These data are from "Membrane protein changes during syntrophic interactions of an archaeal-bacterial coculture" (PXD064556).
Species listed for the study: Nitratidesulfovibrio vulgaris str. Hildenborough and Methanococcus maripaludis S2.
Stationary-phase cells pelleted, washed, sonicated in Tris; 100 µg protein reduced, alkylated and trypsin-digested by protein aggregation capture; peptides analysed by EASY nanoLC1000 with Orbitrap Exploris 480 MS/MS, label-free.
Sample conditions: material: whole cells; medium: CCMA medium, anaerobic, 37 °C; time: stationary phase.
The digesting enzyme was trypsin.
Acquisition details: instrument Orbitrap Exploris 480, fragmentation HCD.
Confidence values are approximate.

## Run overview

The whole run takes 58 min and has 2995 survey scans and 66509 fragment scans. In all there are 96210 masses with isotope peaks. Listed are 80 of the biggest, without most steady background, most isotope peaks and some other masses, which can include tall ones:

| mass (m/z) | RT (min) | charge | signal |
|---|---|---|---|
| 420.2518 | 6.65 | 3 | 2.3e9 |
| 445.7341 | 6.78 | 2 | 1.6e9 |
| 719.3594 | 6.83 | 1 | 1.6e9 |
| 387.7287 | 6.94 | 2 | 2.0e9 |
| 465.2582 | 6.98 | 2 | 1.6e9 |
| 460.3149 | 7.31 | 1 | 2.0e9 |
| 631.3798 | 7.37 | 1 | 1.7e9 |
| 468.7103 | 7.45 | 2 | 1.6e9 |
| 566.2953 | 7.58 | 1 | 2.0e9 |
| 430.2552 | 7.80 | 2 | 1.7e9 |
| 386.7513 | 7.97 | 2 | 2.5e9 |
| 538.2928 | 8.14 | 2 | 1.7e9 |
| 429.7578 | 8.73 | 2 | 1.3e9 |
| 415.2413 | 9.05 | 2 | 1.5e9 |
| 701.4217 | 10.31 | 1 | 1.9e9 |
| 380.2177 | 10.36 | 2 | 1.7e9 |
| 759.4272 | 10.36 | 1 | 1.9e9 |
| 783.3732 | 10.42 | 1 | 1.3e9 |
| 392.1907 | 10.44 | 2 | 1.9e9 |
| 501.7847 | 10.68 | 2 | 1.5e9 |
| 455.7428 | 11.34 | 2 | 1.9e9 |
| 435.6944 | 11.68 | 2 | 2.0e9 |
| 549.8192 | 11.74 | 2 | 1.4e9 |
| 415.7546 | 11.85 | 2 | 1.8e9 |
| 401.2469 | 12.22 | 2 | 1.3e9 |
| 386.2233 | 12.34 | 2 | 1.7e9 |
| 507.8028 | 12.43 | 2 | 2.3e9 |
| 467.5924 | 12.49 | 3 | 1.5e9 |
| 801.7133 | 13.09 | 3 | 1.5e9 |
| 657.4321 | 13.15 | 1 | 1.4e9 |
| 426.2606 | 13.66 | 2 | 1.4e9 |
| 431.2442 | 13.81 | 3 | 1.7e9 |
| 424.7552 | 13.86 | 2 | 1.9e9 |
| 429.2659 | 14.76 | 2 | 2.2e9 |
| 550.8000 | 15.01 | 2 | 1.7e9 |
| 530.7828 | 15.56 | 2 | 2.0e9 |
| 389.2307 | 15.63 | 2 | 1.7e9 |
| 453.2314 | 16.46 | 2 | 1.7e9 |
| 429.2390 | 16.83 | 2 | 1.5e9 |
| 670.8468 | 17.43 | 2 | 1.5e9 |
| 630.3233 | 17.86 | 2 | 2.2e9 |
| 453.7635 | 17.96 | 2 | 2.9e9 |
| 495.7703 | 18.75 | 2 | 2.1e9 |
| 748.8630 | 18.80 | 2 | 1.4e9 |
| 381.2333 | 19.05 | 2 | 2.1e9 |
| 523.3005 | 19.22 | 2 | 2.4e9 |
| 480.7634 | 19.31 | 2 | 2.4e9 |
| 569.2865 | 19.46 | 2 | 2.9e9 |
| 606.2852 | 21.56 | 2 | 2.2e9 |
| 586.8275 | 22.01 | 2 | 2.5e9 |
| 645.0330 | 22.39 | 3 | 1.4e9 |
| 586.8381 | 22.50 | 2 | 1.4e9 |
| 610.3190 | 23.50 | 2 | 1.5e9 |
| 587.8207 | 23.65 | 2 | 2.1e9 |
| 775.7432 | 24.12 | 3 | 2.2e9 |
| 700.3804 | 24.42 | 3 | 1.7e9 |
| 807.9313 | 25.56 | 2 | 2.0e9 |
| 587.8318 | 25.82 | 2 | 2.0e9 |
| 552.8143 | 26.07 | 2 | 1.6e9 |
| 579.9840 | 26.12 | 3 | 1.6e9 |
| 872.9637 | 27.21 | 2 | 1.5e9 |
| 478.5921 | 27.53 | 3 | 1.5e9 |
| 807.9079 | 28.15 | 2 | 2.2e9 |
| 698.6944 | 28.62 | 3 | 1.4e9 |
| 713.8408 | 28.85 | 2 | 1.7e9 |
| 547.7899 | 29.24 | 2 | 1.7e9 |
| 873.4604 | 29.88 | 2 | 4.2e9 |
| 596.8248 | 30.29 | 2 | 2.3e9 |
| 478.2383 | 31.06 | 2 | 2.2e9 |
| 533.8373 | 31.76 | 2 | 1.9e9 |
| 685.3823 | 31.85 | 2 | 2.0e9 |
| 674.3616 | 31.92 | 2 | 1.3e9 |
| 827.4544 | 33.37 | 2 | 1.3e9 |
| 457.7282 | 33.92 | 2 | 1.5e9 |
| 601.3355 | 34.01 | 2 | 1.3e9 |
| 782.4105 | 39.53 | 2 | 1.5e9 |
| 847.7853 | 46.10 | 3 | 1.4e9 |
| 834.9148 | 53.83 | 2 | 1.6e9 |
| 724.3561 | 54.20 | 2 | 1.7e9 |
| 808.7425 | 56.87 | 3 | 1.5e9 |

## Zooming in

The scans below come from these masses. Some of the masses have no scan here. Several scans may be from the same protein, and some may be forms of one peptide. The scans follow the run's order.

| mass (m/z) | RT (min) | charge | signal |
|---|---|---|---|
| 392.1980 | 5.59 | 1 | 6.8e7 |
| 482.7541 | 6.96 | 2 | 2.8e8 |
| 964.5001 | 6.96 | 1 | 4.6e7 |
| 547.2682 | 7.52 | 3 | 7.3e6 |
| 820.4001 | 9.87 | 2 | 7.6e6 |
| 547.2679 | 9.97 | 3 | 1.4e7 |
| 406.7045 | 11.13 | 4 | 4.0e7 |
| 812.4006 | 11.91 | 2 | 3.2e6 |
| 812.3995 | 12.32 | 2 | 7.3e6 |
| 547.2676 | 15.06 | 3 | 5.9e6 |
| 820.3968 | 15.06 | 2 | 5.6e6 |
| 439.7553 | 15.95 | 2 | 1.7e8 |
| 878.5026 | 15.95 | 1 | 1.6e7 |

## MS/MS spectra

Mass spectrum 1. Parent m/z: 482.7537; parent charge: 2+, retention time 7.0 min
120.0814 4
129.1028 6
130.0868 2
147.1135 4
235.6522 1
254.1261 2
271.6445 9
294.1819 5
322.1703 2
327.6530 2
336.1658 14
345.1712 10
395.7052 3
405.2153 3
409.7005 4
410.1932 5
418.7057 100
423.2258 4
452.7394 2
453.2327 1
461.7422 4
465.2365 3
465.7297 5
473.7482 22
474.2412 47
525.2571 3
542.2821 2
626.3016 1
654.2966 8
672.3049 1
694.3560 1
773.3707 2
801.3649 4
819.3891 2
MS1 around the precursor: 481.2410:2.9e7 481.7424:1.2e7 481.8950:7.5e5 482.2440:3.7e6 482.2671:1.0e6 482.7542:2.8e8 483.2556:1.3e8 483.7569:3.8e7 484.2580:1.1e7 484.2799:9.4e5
Marked peaks: {"120.0814": "F immonium", "129.1028": "y1-18", "130.0868": "y1-17", "147.1135": "y1", "254.1261": "b2-17", "271.6445": "b4^2", "294.1819": "y2", "327.6530": "b5-17^2", "336.1658": "b5^2", "405.2153": "y3-18", "409.7005": "b6^2", "423.2258": "y3", "473.7482": "parent-18^2", "474.2412": "parent-17^2", "525.2571": "b4-17", "542.2821": "b4", "654.2966": "b5-17", "694.3560": "y5", "801.3649": "b6-17"}
Top hit: NRRDEFK (99%)
Protein: Peptidoglycan-associated lipoprotein (pal, Q726K3, Nitratidesulfovibrio vulgaris)

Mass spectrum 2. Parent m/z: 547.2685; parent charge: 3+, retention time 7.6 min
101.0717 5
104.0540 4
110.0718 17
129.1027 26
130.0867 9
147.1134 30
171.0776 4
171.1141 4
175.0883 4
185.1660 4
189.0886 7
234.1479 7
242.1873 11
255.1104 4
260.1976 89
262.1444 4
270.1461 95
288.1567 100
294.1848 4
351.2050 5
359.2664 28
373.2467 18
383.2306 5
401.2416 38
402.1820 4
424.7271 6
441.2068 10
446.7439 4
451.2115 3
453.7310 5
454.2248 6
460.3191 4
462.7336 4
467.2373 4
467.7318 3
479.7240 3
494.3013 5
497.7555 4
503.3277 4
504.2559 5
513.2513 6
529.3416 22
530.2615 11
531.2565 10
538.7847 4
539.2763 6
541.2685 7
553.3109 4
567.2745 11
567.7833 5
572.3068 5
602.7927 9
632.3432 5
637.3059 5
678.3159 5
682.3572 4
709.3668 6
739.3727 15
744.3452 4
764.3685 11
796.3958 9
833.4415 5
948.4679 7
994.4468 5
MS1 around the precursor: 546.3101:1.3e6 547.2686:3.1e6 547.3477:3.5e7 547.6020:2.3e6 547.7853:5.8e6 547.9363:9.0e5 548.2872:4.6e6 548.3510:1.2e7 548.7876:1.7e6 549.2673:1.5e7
Marked peaks: {"110.0718": "H immonium", "129.1027": "y1-18", "130.0867": "y1-17", "147.1134": "y1", "234.1479": "y2", "451.2115": "y8^2", "467.2373": "b9^2", "479.7240": "y9^2", "504.2559": "y14^3", "541.2685": "parent-18^3", "553.3109": "b5", "567.2745": "b11^2", "602.7927": "b12^2", "682.3572": "b6", "739.3727": "b7", "764.3685": "y7"}
Top hit: ERPAVEGHGEAAW(ox)SK (90%)
Protein: Peptidoglycan-associated lipoprotein (pal, Q726K3, Nitratidesulfovibrio vulgaris)

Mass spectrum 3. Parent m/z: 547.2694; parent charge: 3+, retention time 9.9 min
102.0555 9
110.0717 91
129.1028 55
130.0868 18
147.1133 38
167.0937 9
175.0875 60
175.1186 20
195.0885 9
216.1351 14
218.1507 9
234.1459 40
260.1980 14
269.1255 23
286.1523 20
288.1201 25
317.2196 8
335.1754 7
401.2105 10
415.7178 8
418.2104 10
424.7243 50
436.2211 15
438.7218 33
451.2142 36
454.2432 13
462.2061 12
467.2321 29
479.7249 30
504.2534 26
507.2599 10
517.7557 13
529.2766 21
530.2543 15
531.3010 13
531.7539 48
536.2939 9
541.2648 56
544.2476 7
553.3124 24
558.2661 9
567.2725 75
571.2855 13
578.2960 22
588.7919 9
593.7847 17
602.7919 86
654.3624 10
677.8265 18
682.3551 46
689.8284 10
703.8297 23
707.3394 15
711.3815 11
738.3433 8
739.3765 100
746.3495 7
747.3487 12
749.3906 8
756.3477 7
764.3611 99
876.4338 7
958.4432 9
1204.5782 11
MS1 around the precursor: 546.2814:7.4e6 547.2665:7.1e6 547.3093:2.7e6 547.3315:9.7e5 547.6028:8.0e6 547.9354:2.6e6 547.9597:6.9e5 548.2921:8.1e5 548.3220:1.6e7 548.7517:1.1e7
The same precursor as scan 2, but 2 min later. Recurring here: scan 2's b11^2, b12^2, y1, y2, y7, y8^2, y9^2 and y14^3.
Marked peaks: {"102.0555": "a1", "110.0717": "H immonium", "129.1028": "y1-18", "130.0868": "y1-17", "147.1133": "y1", "167.0937": "int. GH-28", "195.0885": "int. GH", "216.1351": "y2-18", "234.1459": "y2", "269.1255": "b2-17", "286.1523": "b2", "418.2104": "y3-18", "436.2211": "y3", "438.7218": "b8^2", "451.2142": "y8^2", "454.2432": "b4", "467.2321": "b9^2", "479.7249": "y9^2", "504.2534": "y14^3", "507.2599": "y4", "531.7539": "b10^2", "541.2648": "parent-18^3", "544.2476": "y10^2", "553.3124": "b5", "558.2661": "b11-18^2", "567.2725": "b11^2", "578.2960": "y5", "593.7847": "y11^2", "602.7919": "b12^2", "654.3624": "a6", "677.8265": "y13^2", "682.3551": "b6", "703.8297": "b13^2", "707.3394": "y6", "711.3815": "a7", "738.3433": "b14-18^2", "739.3765": "b7", "746.3495": "y7-18", "747.3487": "b14^2", "764.3611": "y7", "876.4338": "b8", "958.4432": "y9", "1204.5782": "b12"}
Top hit: ERPAVEGHGEAAW(ox)SK (90%)
Protein: Peptidoglycan-associated lipoprotein (pal, Q726K3, Nitratidesulfovibrio vulgaris)

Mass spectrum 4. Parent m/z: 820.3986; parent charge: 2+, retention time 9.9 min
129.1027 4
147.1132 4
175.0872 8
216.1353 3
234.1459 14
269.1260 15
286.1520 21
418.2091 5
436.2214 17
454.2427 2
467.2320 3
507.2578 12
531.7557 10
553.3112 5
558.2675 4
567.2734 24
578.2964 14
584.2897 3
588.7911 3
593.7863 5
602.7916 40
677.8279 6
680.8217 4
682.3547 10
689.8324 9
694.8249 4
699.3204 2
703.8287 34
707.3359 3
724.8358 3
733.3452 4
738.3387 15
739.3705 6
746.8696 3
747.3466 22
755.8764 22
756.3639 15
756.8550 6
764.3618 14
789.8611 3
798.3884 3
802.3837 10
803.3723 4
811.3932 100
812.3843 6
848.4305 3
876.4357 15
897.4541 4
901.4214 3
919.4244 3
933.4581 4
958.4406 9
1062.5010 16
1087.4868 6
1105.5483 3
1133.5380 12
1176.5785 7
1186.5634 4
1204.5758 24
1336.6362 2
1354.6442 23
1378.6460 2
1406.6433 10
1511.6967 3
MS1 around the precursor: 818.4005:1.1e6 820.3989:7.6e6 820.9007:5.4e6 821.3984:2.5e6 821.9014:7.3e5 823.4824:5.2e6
Same neutral mass as scan 2, in a different charge state, but 2 min later. Recurring here: scan 2's b6, b7, b9^2, b11^2, b12^2, y1, y2 and y7.
Marked peaks: {"129.1027": "y1-18", "147.1132": "y1", "216.1353": "y2-18", "234.1459": "y2", "269.1260": "b2-17", "286.1520": "b2", "418.2091": "y3-18", "436.2214": "y3", "454.2427": "b4", "467.2320": "b9^2", "507.2578": "y4", "531.7557": "b10^2", "553.3112": "b5", "558.2675": "b11-18^2", "567.2734": "b11^2", "578.2964": "y5", "593.7863": "y11^2", "602.7916": "b12^2", "677.8279": "y13^2", "682.3547": "b6", "694.8249": "b13-18^2", "703.8287": "b13^2", "707.3359": "y6", "738.3387": "b14-18^2", "739.3705": "b7", "746.8696": "y14-18^2", "747.3466": "b14^2", "755.8764": "y14^2", "764.3618": "y7", "811.3932": "parent-18^2", "876.4357": "b8", "901.4214": "y8", "933.4581": "b9", "958.4406": "y9", "1062.5010": "b10", "1087.4868": "y10", "1105.5483": "a11", "1133.5380": "b11", "1176.5785": "a12", "1186.5634": "y11", "1204.5758": "b12", "1336.6362": "y13-18", "1354.6442": "y13", "1406.6433": "b13"}
Top hit: ERPAVEGHGEAAW(ox)SK (90%)
Protein: Peptidoglycan-associated lipoprotein (pal, Q726K3, Nitratidesulfovibrio vulgaris)

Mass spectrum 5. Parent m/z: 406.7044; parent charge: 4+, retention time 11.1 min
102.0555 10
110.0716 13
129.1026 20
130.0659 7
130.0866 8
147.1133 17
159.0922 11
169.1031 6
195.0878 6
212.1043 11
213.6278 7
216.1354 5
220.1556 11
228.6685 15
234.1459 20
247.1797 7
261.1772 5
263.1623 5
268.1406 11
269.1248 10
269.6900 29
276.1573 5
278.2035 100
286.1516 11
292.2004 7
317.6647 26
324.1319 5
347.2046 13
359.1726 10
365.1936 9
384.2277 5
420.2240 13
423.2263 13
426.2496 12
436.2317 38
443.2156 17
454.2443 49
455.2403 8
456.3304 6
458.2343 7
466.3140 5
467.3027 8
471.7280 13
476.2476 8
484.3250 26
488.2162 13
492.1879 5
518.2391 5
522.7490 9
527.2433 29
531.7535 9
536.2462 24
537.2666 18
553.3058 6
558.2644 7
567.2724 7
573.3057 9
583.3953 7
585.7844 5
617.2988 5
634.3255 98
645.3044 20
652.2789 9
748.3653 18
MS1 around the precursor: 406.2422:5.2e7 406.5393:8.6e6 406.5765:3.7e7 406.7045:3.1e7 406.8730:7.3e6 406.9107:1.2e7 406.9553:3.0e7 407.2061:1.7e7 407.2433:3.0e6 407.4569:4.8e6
Against scan 4, the neutral mass is about 15.99 Da lighter. Shared peaks include scan 4's b2, b4, b5, b10^2, b11^2, y1 and y2. Moved by the same mass, divided by the ion's charge: scan 4's y3 to 420.2240, y7 to 748.3653, y11^2 to 585.7844.
Marked peaks: {"102.0555": "a1", "110.0716": "H immonium", "129.1026": "y1-18", "130.0866": "y1-17", "147.1133": "y1", "159.0922": "W immonium", "216.1354": "y2-18", "234.1459": "y2", "268.1406": "b2-18", "269.1248": "b2-17", "286.1516": "b2", "324.1319": "int. EGH", "365.1936": "b3-18", "420.2240": "y3", "426.2496": "a4", "436.2317": "b4-18", "443.2156": "y8^2", "454.2443": "b4", "471.7280": "y9^2", "522.7490": "b10-18^2", "527.2433": "y10-18^2", "531.7535": "b10^2", "536.2462": "y10^2", "553.3058": "b5", "558.2644": "b11-18^2", "567.2724": "b11^2", "585.7844": "y11^2", "748.3653": "y7"}
Top hit: ERPAVEGHGEAAWSK (99%)
Protein: Peptidoglycan-associated lipoprotein (pal, Q726K3, Nitratidesulfovibrio vulgaris)
Probably co-isolated: KKQVVPNFEK, 3+, precursor 406.24. Ions: y2 276.1573, y3 423.2263, b4 484.3250, y4 537.2666, b5 583.3953, y5 634.3255

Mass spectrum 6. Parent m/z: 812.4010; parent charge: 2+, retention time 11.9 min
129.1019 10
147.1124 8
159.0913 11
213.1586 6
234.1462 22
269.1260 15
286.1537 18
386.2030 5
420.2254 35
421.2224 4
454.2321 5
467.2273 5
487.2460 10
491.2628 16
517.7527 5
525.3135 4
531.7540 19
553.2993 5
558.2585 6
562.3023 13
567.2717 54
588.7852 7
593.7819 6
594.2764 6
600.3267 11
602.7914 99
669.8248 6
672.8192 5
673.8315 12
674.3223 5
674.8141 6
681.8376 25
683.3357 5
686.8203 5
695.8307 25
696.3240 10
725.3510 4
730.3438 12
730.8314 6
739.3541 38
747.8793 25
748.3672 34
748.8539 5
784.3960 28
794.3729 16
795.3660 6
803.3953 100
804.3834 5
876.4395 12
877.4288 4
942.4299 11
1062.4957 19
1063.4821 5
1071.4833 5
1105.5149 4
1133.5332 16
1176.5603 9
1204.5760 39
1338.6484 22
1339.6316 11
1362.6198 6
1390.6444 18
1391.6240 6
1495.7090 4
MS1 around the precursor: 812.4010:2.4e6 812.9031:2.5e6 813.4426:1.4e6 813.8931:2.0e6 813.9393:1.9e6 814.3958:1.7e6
Same neutral mass as scan 5, in a different charge state. Shared peaks include scan 5's b2, b5, b10^2, b11^2, y1, y2, y3 and y7.
Marked peaks: {"129.1019": "y1-18", "147.1124": "y1", "159.0913": "W immonium", "234.1462": "y2", "269.1260": "b2-17", "286.1537": "b2", "420.2254": "y3", "454.2321": "b4", "467.2273": "b9^2", "491.2628": "y4", "525.3135": "a5", "531.7540": "b10^2", "553.2993": "b5", "558.2585": "b11-18^2", "562.3023": "y5", "567.2717": "b11^2", "593.7819": "b12-18^2", "594.2764": "b12-17^2", "602.7914": "b12^2", "669.8248": "y13^2", "674.3223": "y6-17", "686.8203": "b13-18^2", "695.8307": "b13^2", "730.3438": "y7-18", "730.8314": "b14-17^2", "739.3541": "b14^2", "747.8793": "y14^2", "748.3672": "y7", "803.3953": "parent-18^2", "876.4395": "b8", "942.4299": "y9", "1062.4957": "b10", "1071.4833": "y10", "1133.5332": "b11", "1204.5760": "b12", "1338.6484": "y13", "1390.6444": "b13"}
Top hit: ERPAVEGHGEAAWSK (99%)
Protein: Peptidoglycan-associated lipoprotein (pal, Q726K3, Nitratidesulfovibrio vulgaris)

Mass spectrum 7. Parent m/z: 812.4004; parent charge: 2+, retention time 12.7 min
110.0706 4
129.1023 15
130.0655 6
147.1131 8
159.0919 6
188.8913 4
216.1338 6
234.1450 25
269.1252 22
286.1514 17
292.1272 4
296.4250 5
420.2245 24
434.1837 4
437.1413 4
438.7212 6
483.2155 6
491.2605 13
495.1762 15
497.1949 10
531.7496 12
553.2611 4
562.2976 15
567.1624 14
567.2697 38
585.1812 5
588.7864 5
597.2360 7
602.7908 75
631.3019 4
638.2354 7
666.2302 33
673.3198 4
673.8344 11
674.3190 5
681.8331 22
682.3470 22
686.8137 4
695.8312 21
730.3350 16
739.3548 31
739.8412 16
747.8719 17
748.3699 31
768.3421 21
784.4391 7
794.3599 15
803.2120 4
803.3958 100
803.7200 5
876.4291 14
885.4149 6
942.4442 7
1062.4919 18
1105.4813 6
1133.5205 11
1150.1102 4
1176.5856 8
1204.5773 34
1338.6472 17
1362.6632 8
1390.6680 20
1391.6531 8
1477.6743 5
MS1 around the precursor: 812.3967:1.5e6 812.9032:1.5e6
Same precursor as scan 6. Recurring here: that scan's y2, y3, y4, y5, y7, y9, y13 and y14^2.
Marked peaks: {"110.0706": "H immonium", "129.1023": "y1-18", "147.1131": "y1", "159.0919": "W immonium", "216.1338": "y2-18", "234.1450": "y2", "269.1252": "b2-17", "286.1514": "b2", "420.2245": "y3", "438.7212": "b8^2", "491.2605": "y4", "531.7496": "b10^2", "562.2976": "y5", "567.2697": "b11^2", "602.7908": "b12^2", "673.3198": "y6-18", "674.3190": "y6-17", "682.3470": "b6", "686.8137": "b13-18^2", "695.8312": "b13^2", "730.3350": "b14-18^2", "739.3548": "b14^2", "747.8719": "y14^2", "748.3699": "y7", "803.3958": "parent-18^2", "876.4291": "b8", "885.4149": "y8", "942.4442": "y9", "1062.4919": "b10", "1133.5205": "b11", "1204.5773": "b12", "1338.6472": "y13", "1362.6632": "a13", "1390.6680": "b13", "1477.6743": "b14"}
Top hit: ERPAVEGHGEAAWSK (99%)
Protein: Peptidoglycan-associated lipoprotein (pal, Q726K3, Nitratidesulfovibrio vulgaris)

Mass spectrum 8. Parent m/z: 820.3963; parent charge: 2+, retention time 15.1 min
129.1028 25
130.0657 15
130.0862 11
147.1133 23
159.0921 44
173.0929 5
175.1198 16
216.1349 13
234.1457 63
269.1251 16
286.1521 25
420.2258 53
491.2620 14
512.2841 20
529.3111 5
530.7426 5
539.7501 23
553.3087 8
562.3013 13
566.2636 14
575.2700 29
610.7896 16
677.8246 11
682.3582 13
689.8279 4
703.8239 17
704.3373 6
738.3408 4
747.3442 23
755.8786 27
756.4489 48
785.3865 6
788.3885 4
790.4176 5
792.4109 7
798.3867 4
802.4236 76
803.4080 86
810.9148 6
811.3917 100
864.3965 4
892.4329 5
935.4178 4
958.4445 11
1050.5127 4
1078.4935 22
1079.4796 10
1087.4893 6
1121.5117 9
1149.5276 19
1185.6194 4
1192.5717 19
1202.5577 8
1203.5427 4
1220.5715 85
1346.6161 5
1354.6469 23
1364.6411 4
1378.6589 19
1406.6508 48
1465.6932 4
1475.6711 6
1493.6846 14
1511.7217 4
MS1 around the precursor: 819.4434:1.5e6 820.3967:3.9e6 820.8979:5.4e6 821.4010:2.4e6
Same precursor as scan 4, but 5 min later. A modification may sit on another residue here, which would move the fragments between the two sites. Recurring here: that scan's b14^2, y1, y2, y9, y10, y13, y13^2 and y14^2.
Marked peaks: {"129.1028": "y1-18", "130.0862": "y1-17", "147.1133": "y1", "159.0921": "W immonium", "216.1349": "y2-18", "234.1457": "y2", "269.1251": "b2-17", "286.1521": "b2", "420.2258": "y3", "491.2620": "y4", "530.7426": "b10-18^2", "539.7501": "b10^2", "553.3087": "b5", "562.3013": "y5", "566.2636": "b11-18^2", "575.2700": "b11^2", "610.7896": "b12^2", "677.8246": "y13^2", "682.3582": "b6", "703.8239": "b13^2", "738.3408": "b14-18^2", "747.3442": "b14^2", "755.8786": "y14^2", "811.3917": "parent-18^2", "892.4329": "b8", "958.4445": "y9", "1078.4935": "b10", "1087.4893": "y10", "1149.5276": "b11", "1192.5717": "a12", "1202.5577": "b12-18", "1203.5427": "b12-17", "1220.5715": "b12", "1354.6469": "y13", "1378.6589": "a13", "1406.6508": "b13", "1465.6932": "a14", "1475.6711": "b14-18", "1493.6846": "b14"}
Top hit: ERPAVEGH(ox)GEAAWSK (70%) / other (30%)
Protein: Peptidoglycan-associated lipoprotein (pal, Q726K3, Nitratidesulfovibrio vulgaris), if the peptide is right

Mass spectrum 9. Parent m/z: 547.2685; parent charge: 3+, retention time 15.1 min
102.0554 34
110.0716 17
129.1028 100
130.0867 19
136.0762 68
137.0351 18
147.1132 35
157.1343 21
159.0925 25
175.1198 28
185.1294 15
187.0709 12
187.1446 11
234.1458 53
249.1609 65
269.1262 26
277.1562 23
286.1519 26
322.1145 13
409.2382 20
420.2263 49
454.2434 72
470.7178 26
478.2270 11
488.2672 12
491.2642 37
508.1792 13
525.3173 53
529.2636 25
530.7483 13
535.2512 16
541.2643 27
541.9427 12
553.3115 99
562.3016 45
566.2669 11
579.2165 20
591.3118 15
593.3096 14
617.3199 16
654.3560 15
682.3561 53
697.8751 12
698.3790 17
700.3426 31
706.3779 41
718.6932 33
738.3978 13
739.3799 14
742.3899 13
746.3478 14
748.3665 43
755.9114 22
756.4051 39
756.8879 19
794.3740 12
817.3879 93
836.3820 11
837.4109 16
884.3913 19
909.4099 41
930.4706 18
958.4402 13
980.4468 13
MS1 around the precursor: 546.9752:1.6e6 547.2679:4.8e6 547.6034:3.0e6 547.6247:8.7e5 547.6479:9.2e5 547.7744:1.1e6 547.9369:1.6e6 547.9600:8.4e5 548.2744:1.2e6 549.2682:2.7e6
The same precursor as scan 2, but 7 min later. A modification may sit on another residue here, which would move the fragments between the two sites. Recurring here: scan 2's b5, b6, b7, y1 and y2.
Marked peaks: {"102.0554": "a1", "110.0716": "H immonium", "129.1028": "y1-18", "130.0867": "y1-17", "147.1132": "y1", "159.0925": "W immonium", "187.0709": "int. EG", "234.1458": "y2", "269.1262": "b2-17", "277.1562": "b5^2", "286.1519": "b2", "420.2263": "y3", "454.2434": "b4", "470.7178": "y9-18^2", "491.2642": "y4", "525.3173": "a5", "530.7483": "b10-18^2", "541.2643": "parent-18^3", "553.3115": "b5", "562.3016": "y5", "566.2669": "b11-18^2", "654.3560": "a6", "682.3561": "b6", "739.3799": "b7", "748.3665": "y7", "884.3913": "y8-17", "958.4402": "y9"}
Top hit: ERPAVEGH(ox)GEAAWSK (90%)
Protein: Peptidoglycan-associated lipoprotein (pal, Q726K3, Nitratidesulfovibrio vulgaris)

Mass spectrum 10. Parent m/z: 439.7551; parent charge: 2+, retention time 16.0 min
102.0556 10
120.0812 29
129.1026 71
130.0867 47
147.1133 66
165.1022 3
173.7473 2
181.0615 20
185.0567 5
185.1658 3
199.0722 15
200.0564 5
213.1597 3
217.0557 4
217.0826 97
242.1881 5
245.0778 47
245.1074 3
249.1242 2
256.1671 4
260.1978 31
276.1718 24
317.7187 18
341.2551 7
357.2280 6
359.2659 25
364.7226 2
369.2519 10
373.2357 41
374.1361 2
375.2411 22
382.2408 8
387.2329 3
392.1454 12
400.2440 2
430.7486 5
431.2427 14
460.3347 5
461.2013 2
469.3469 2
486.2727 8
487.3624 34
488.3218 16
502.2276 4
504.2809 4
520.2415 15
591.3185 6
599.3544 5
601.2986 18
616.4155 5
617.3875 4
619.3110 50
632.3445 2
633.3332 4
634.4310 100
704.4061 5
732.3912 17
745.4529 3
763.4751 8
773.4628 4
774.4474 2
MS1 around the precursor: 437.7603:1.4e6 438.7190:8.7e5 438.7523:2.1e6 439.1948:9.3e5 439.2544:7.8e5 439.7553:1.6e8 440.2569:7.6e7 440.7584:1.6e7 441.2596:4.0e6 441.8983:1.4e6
Marked peaks: {"102.0556": "E immonium", "120.0812": "F immonium", "129.1026": "y1-18", "130.0867": "y1-17", "147.1133": "y1", "185.1658": "int. VI-28", "213.1597": "int. VI", "217.0826": "a2", "242.1881": "y2-18", "245.0778": "b2", "260.1978": "y2", "276.1718": "int. FK", "317.7187": "y5^2", "341.2551": "y3-18", "359.2659": "y3", "373.2357": "y6-18^2", "374.1361": "b3-18", "375.2411": "int. FKV", "382.2408": "y6^2", "392.1454": "b3", "430.7486": "parent-18^2", "431.2427": "parent-17^2", "487.3624": "y4", "488.3218": "int. FKVI", "502.2276": "b4-18", "504.2809": "int. EFKV", "520.2415": "b4", "591.3185": "a5", "601.2986": "b5-18", "619.3110": "b5", "634.4310": "y5", "732.3912": "b6", "763.4751": "y6"}
Top hit: DEFKVIK (99%)
Protein: Peptidoglycan-associated lipoprotein (pal, Q726K3, Nitratidesulfovibrio vulgaris)

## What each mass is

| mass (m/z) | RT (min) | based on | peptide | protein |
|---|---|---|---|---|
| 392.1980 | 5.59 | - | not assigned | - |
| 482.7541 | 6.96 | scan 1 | NRRDEFK | pal |
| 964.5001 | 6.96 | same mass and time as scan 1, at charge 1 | NRRDEFK | pal |
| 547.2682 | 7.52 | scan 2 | ERPAVEGHGEAAW(ox)SK | pal |
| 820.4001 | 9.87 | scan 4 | ERPAVEGHGEAAW(ox)SK | pal |
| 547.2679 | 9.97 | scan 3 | ERPAVEGHGEAAW(ox)SK | pal |
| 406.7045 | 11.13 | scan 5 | ERPAVEGHGEAAWSK | pal |
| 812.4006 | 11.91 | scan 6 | ERPAVEGHGEAAWSK | pal |
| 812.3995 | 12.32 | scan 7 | ERPAVEGHGEAAWSK | pal |
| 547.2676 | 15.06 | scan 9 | ERPAVEGH(ox)GEAAWSK | pal |
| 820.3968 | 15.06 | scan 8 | ERPAVEGH(ox)GEAAWSK (uncertain) | pal, if the peptide is right |
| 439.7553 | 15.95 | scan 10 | DEFKVIK | pal |
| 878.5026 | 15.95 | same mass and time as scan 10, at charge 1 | DEFKVIK | pal |

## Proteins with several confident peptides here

- Scans 1, 2, 3, 4, 5, 6, 7, 9 and 10: 3 peptides of Peptidoglycan-associated lipoprotein (pal, Q726K3, Nitratidesulfovibrio vulgaris). These scans cover residues 143-167 of its 167 residues. Scan 8 may belong here too.